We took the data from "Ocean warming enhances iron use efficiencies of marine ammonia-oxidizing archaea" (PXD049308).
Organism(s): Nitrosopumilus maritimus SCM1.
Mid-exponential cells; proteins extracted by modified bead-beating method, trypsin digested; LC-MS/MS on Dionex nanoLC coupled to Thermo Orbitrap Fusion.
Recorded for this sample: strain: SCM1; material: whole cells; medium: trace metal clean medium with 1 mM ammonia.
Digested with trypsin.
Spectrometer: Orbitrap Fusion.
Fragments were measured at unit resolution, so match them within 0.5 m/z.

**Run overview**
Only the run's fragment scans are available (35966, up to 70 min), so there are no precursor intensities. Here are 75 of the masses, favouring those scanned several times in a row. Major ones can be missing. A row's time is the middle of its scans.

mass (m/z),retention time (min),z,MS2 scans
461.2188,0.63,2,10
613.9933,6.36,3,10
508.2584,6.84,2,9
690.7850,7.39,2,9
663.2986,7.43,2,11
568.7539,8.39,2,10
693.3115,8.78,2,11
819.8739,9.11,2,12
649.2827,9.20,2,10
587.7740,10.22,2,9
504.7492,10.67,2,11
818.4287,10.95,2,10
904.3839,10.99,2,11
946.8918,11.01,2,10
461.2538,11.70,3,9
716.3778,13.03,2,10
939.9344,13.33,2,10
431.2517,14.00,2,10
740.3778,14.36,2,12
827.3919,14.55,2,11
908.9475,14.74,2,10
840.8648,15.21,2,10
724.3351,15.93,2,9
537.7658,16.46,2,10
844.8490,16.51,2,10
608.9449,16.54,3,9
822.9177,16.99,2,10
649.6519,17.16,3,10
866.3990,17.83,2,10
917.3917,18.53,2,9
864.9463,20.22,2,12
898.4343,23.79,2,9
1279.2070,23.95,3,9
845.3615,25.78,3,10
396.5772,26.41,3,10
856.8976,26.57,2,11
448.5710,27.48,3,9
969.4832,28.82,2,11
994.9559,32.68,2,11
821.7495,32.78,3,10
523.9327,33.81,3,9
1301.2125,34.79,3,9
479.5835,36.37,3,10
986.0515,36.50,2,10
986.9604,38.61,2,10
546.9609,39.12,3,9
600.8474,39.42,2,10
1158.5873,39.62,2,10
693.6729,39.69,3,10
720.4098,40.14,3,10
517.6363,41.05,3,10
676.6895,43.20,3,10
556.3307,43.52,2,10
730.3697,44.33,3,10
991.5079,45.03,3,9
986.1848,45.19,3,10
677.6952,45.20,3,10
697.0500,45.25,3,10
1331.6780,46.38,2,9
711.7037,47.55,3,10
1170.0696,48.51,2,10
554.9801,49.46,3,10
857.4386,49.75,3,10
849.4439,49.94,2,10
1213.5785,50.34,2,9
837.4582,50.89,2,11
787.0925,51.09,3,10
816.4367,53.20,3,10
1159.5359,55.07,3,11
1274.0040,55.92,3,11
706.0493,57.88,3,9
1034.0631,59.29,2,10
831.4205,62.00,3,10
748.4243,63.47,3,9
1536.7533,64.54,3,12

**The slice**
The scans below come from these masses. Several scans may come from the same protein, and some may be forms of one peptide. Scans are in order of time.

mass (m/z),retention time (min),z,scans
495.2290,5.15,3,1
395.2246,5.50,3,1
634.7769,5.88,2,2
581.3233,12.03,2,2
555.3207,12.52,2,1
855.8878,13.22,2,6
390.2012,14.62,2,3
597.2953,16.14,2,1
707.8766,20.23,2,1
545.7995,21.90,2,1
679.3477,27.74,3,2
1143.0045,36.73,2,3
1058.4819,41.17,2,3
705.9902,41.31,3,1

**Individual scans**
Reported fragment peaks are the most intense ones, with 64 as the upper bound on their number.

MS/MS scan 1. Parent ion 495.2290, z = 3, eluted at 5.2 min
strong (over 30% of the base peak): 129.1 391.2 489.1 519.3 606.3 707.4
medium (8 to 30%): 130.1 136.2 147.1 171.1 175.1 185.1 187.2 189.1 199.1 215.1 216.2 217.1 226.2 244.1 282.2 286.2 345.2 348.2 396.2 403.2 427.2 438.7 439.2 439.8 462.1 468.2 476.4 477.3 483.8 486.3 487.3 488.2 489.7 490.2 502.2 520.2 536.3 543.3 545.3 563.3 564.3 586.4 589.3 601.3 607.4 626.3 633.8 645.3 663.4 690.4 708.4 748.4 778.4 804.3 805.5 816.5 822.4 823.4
First choice: SKSEMVDTSQSER
Estimated confidence: high
Annotation:
y1: 175.1
y3: 391.2
y4: 519.3
y5: 606.3
y6: 707.4
y7: 822.4
b2: 216.2
b5: 563.3
b5++: 282.2
y4-NH3: 502.2
y5-NH3: 589.3
b2-NH3: 199.1
b5-H2O: 545.3
b3-NH3 or y2-H2O: 286.2
y4 isotope: 520.2
y5 isotope: 607.4
y6 isotope: 708.4
y7 isotope: 823.4

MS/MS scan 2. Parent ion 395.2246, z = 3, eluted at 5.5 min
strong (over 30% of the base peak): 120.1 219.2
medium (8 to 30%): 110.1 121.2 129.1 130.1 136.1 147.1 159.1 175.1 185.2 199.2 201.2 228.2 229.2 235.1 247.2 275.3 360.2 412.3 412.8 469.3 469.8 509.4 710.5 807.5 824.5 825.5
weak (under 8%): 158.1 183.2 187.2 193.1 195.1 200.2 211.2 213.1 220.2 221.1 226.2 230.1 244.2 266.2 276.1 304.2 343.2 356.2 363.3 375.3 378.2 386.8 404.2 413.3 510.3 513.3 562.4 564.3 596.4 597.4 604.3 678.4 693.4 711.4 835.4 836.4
First choice: FVINNSPHKK
Estimated confidence: high
Annotation:
y1: 147.1
y2: 275.3
y3: 412.3
y4: 509.4
y5: 596.4
y6: 710.5
y7: 824.5
y7++: 412.8
y8++: 469.3
b2: 247.2
b3: 360.2
b7++: 386.8
y1-H2O: 129.1
y6-NH3: 693.4
y7-NH3: 807.5
a2: 219.2
Imm-H: 110.1
Imm-F: 120.1
y4 isotope: 510.3
y6 isotope: 711.4
y7 isotope: 825.5

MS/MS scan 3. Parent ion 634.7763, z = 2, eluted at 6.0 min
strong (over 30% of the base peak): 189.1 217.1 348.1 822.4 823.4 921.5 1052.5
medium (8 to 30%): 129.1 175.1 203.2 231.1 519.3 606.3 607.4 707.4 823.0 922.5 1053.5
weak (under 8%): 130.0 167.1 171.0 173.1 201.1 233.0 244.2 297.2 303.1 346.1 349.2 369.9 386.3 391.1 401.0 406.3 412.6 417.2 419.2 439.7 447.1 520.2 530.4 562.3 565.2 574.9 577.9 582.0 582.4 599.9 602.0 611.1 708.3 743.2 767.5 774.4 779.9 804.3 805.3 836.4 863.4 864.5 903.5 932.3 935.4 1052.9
Against scan 1, this peptide measures about 215.13 Da lighter. Recurring here: scan 1's y1, y3, y4, y5, y6 and y7. Shifted by that mass: that scan's b5 to 348.1 (b3 here).
First choice: SEMVDTSQSER
Estimated confidence: high
Annotation:
y1: 175.1
y3: 391.1
y4: 519.3
y5: 606.3
y6: 707.4
y7: 822.4
y8: 921.5
y9: 1052.5
b2: 217.1
b3: 348.1
b4: 447.1
b5: 562.3
y7-H2O: 804.3
y8-H2O: 903.5
a2: 189.1
a4: 419.2
y4 isotope: 520.2
y6 isotope: 708.3
y8 isotope: 922.5

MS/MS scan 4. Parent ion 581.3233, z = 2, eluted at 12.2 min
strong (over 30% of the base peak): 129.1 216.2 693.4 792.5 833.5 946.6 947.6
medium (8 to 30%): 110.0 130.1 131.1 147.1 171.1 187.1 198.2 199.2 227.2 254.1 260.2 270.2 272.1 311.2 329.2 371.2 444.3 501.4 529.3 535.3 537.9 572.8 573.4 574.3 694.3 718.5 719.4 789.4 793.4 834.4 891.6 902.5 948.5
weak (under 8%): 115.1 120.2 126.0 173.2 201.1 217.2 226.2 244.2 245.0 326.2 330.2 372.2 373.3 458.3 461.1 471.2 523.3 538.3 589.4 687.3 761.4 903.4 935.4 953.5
First choice: SKLDESEIIK
Estimated confidence: high
Annotation:
y1: 147.1
y2: 260.2
y3: 373.3
y5: 589.4
y6: 718.5
y7: 833.5
y8: 946.6
y9++: 537.9
b2: 216.2
b3: 329.2
b4: 444.3
b5: 573.4
b7: 789.4
b8: 902.5
y1-H2O: 129.1
b2-H2O: 198.2
b2-NH3: 199.2
b3-H2O: 311.2
a7: 761.4
y7 isotope: 834.4
b8 isotope: 903.4
y8 isotope: 947.6

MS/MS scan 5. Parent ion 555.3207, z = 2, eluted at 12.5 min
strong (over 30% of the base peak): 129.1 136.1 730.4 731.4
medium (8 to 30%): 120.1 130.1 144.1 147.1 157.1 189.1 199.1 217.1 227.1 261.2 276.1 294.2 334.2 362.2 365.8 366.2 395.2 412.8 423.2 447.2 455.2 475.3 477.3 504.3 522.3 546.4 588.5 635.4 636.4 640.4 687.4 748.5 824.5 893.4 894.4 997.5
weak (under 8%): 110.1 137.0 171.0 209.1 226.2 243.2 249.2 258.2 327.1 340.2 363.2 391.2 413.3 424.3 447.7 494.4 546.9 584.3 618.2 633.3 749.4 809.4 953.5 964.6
First choice: GVEHVLLTNK
Estimated confidence: high
Annotation:
y1: 147.1
y2: 261.2
y3: 362.2
y4: 475.3
y5: 588.5
y6: 687.4
y7: 824.5
y7++: 412.8
y8: 953.5
y8++: 477.3
b2: 157.1
b4: 423.2
b5: 522.3
b6: 635.4
b7: 748.5
y2-H2O: 243.2
b5-H2O: 504.3
b7-H2O: 730.4
a2: 129.1
a3: 258.2
a4: 395.2
a5: 494.4
precursor-H2O++: 546.4
Imm-H: 110.1
y3 isotope: 363.2
b7-H2O isotope: 731.4
b7 isotope: 749.4

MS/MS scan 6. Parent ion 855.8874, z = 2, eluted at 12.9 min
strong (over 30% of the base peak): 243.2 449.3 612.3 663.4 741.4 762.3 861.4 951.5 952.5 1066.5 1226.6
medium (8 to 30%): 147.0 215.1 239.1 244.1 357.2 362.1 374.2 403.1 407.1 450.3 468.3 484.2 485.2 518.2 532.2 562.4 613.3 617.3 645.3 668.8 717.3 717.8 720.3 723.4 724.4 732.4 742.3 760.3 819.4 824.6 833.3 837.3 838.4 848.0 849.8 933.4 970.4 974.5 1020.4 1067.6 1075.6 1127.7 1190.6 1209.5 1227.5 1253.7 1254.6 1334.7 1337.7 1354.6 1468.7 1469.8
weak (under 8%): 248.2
First choice: LENQC(+57.02)DPIEYSNTK
Estimated confidence: high
Annotation:
y1: 147.0
y2: 248.2
y3: 362.1
y4: 449.3
y5: 612.3
y6: 741.4
y8: 951.5
y9: 1066.5
y10: 1226.6
y11: 1354.6
y12: 1468.7
b2: 243.2
b3: 357.2
b4: 485.2
b5: 645.3
b6: 760.3
b8: 970.4
y8-H2O: 933.4
y10-NH3: 1209.5
a2: 215.1
a5: 617.3
y4 isotope: 450.3
y5 isotope: 613.3
y8 isotope: 952.5
y9 isotope: 1067.6
y10 isotope: 1227.5
y12 isotope: 1469.8

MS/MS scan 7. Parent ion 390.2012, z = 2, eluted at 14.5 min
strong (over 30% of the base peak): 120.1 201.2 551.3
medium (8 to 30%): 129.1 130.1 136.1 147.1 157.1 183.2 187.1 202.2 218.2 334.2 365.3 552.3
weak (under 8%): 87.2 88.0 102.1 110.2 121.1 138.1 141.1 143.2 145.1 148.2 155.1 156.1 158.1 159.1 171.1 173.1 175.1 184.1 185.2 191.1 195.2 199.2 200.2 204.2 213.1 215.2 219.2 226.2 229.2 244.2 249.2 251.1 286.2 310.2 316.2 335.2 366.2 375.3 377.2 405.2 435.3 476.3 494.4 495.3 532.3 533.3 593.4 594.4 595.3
First choice: DLGEFAK
Estimated confidence: high
Annotation:
y1: 147.1
y2: 218.2
y3: 365.3
y4: 494.4
y5: 551.3
b2: 229.2
b3: 286.2
y1-H2O: 129.1
y2-H2O: 200.2
y4-H2O: 476.3
a1: 88.0
a2: 201.2
Imm-F: 120.1
y3 isotope: 366.2
y5 isotope: 552.3

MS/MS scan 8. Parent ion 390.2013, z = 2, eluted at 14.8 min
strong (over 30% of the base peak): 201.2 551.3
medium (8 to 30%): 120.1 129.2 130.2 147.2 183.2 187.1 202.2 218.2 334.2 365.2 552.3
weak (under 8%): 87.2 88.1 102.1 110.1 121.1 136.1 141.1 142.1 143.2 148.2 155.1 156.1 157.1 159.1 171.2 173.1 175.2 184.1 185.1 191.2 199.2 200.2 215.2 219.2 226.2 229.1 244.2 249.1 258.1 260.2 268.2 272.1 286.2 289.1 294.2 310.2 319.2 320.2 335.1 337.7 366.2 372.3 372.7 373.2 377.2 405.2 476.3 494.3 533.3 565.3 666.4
Same precursor as scan 7 and at about the same time. The peaks in common include that scan's b2, y1, y2, y3, y4 and y5.
First choice: DLGEFAK
Estimated confidence: high
Annotation:
y1: 147.2
y2: 218.2
y3: 365.2
y4: 494.3
y5: 551.3
b2: 229.1
y1-H2O: 129.2
y2-H2O: 200.2
y4-H2O: 476.3
a1: 88.1
a2: 201.2
Imm-F: 120.1
y3 isotope: 366.2
y5 isotope: 552.3

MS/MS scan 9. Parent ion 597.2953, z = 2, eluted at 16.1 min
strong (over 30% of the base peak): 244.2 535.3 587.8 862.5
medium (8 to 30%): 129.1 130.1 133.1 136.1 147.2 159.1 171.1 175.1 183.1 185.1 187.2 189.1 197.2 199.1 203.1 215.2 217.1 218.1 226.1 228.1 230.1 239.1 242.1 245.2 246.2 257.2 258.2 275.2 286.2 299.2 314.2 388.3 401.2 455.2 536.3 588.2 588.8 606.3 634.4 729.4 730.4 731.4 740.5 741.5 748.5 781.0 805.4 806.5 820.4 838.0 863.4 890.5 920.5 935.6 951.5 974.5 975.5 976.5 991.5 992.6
First choice: DSENNVFLQK
Estimated confidence: high
Annotation:
y1: 147.2
y2: 275.2
y3: 388.3
y4: 535.3
y5: 634.4
y6: 748.5
y7: 862.5
y8: 991.5
b2: 203.1
y2-H2O: 257.2
y2-NH3: 258.2
y6-NH3: 731.4
y8-NH3: 974.5
b2-H2O: 185.1
b3-H2O: 314.2
a2: 175.1
precursor-H2O++: 587.8
y4 isotope: 536.3
y8 isotope: 992.6

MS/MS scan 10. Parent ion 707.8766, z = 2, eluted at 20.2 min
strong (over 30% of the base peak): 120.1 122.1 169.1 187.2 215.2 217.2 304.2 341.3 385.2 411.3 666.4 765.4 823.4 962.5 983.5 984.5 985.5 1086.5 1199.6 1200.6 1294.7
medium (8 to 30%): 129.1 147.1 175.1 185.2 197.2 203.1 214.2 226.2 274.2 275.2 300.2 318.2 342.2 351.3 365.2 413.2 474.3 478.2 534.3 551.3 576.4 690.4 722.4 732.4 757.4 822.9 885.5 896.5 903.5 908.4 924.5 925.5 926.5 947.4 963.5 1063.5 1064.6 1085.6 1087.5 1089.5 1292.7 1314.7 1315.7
First choice: TDTLVQSTDIPPK
Estimated confidence: fairly high
Annotation:
y1: 147.1
y3: 341.3
y7: 757.4
y8: 885.5
y9: 984.5
b2: 217.2
b3: 318.2
y1-H2O: 129.1
y2-H2O: 226.2
y5-H2O: 551.3
b3-H2O: 300.2
b4-H2O: 413.2
y9 isotope: 985.5

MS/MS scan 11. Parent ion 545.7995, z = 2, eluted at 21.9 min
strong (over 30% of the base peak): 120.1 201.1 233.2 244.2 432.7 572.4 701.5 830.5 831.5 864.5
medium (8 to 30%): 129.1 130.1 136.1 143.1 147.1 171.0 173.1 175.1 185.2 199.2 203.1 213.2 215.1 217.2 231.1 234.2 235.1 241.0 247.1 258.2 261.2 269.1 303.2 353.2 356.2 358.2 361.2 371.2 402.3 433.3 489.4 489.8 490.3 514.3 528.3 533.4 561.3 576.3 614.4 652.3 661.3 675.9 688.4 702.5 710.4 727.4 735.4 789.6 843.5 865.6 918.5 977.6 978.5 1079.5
First choice: LFEEGLVQR
Estimated confidence: high
Annotation:
y1: 175.1
y2: 303.2
y3: 402.3
y5: 572.4
y6: 701.5
y7: 830.5
y8: 977.6
y8++: 489.4
b2: 261.2
b5: 576.3
a2: 233.2
Imm-F: 120.1
y6 isotope: 702.5
y7 isotope: 831.5

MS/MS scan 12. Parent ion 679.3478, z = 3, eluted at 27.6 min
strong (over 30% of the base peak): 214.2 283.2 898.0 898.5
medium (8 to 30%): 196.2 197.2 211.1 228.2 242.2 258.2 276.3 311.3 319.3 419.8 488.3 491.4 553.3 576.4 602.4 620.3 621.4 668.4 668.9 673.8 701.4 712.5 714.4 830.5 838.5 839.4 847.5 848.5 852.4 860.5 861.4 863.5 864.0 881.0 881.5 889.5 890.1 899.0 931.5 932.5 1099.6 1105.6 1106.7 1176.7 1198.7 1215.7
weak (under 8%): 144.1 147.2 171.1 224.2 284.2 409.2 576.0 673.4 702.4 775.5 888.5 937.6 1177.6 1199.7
First choice: YFLDAHLAPAVHVNPDEK
Estimated confidence: high
Annotation:
y1: 147.2
y2: 276.3
y3++: 196.2
y4: 488.3
y5: 602.4
y6: 701.4
y7: 838.5
y7++: 419.8
y8: 937.6
y10: 1105.6
y10++: 553.3
y11: 1176.7
y16++: 863.5
y16+++: 576.0
b2: 311.3
b7: 860.5
b8: 931.5
b10: 1099.6
b11: 1198.7
b12++: 668.4
b16++: 881.0
y2-H2O: 258.2
a2: 283.2
precursor-H2O+++: 673.8
b8 isotope: 932.5
y10 isotope: 1106.7
y11 isotope: 1177.6
b11 isotope: 1199.7

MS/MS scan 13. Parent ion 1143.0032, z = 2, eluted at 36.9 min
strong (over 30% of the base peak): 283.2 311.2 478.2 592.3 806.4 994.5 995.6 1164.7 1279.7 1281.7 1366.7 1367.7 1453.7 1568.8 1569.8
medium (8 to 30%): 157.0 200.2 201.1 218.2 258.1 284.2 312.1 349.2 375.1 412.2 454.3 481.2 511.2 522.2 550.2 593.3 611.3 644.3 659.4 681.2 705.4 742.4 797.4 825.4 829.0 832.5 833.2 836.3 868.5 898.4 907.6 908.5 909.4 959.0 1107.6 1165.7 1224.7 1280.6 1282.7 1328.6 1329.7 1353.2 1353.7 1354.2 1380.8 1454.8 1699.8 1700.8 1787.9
First choice: YFTSSMDSSDGLSTTLNEMAK
Estimated confidence: high
Annotation:
y2: 218.2
y3: 349.2
y4: 478.2
y5: 592.3
y6: 705.4
y7: 806.4
y8: 907.6
y9: 994.5
y10: 1107.6
y11: 1164.7
y12: 1279.7
y13: 1366.7
y14: 1453.7
y15: 1568.8
y16: 1699.8
b2: 311.2
b3: 412.2
b7: 832.5
y2-H2O: 200.2
y2-NH3: 201.1
b4-H2O: 481.2
a2: 283.2
y5 isotope: 593.3
y9 isotope: 995.6
y11 isotope: 1165.7
y12 isotope: 1280.6
y13 isotope: 1367.7
y14 isotope: 1454.8
y15 isotope: 1569.8
y16 isotope: 1700.8

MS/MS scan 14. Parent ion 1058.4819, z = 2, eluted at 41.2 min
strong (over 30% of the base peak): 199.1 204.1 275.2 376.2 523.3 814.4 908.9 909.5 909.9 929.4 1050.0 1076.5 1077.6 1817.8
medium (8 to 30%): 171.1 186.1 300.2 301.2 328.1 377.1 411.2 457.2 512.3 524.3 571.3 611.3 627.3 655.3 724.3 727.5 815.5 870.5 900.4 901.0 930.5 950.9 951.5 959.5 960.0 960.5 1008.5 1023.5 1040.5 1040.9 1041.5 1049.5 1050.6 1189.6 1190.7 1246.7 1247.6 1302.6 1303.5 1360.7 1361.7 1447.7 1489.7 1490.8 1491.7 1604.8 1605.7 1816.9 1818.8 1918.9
First choice: TPTPDDENGLFDSGFFTAGK
Estimated confidence: high
Annotation:
y2: 204.1
y3: 275.2
y4: 376.2
y5: 523.3
y7: 727.5
y8: 814.4
y9: 929.4
y10: 1076.5
y11: 1189.6
y12: 1246.7
y13: 1360.7
y14: 1489.7
y15: 1604.8
y17: 1816.9
y17++: 908.9
y18++: 959.5
b2: 199.1
b3: 300.2
b5: 512.3
b6: 627.3
b8: 870.5
b10: 1040.5
b12: 1302.6
y2-H2O: 186.1
b10-NH3: 1023.5
a2: 171.1
precursor-H2O++: 1049.5
y4 isotope: 377.1
y5 isotope: 524.3
y8 isotope: 815.5
y9 isotope: 930.5
y10 isotope: 1077.6
y11 isotope: 1190.7
y12 isotope: 1247.6
b12 isotope: 1303.5
y14 isotope: 1490.8
y15 isotope: 1605.7
y17 isotope: 1817.8

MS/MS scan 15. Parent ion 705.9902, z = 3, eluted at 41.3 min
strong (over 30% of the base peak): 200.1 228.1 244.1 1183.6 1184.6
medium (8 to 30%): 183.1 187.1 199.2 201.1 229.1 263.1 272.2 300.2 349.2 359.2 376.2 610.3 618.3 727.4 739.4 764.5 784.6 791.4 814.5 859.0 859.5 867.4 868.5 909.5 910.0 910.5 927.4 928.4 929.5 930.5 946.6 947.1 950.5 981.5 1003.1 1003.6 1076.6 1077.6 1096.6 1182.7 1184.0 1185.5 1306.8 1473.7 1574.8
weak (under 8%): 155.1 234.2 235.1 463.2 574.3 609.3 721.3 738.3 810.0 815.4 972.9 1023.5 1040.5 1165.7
The same neutral mass as scan 14, at another charge and at about the same time. The peaks in common include scan 14's b2, b3, b10, y4, y7, y8, y9 and y10.
First choice: TPTPDDENGLFDSGFFTAGK
Estimated confidence: fairly high
Annotation:
y4: 376.2
y7: 727.4
y8: 814.5
y9: 929.5
y10: 1076.6
b2: 199.2
b3: 300.2
b9: 927.4
b10: 1040.5
y2-NH3: 187.1
y4-NH3: 359.2
y18-H2O++: 950.5
b6-H2O: 609.3
b7-H2O: 738.3
b10-NH3: 1023.5
a3: 272.2
y8 isotope: 815.4
b9 isotope: 928.4

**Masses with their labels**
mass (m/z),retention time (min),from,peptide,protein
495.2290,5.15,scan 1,SKSEMVDTSQSER,HTH marR-type domain-containing protein (A9A3Z3)
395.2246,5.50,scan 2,FVINNSPHKK,thiL
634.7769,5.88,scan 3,SEMVDTSQSER,HTH marR-type domain-containing protein (A9A3Z3)
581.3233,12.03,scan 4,SKLDESEIIK,thiL
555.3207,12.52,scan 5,GVEHVLLTNK,PfkB domain protein (A9A2A7)
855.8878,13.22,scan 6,LENQC(+57.02)DPIEYSNTK,PfkB domain protein (A9A2A7)
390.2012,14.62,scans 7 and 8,DLGEFAK,thiL
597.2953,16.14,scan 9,DSENNVFLQK,PfkB domain protein (A9A2A7)
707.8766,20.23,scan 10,TDTLVQSTDIPPK,thiL
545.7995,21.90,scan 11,LFEEGLVQR,HTH marR-type domain-containing protein (A9A3Z3)
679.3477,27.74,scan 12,YFLDAHLAPAVHVNPDEK,Blue (type 1) copper domain-containing protein (A9A2A3)
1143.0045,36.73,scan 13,YFTSSMDSSDGLSTTLNEMAK,thiL
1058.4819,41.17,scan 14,TPTPDDENGLFDSGFFTAGK,Blue (type 1) copper domain-containing protein (A9A2A3)
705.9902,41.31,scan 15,TPTPDDENGLFDSGFFTAGK,Blue (type 1) copper domain-containing protein (A9A2A3)

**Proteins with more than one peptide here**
- Scans 1, 3 and 11: 3 peptides of HTH marR-type domain-containing protein (Nmar_1797, A9A3Z3). These scans cover residues 37-49 and 163-171 of its 200 residues.
- Scans 2, 4, 7, 8, 10 and 13: 5 peptides of Thiamine-monophosphate kinase (thiL, A9A3T2). These scans cover residues 2-11, 38-50, 197-217 and 223-239 of its 310 residues.
- Scans 5, 6 and 9: 3 peptides of PfkB domain protein (Nmar_0922, A9A2A7). These scans cover residues 89-102, 142-151 and 188-197 of its 289 residues.
- Scans 12, 14 and 15: 2 peptides of Blue (type 1) copper domain-containing protein (Nmar_0918, A9A2A3). These scans cover residues 85-104 and 160-177 of its 280 residues.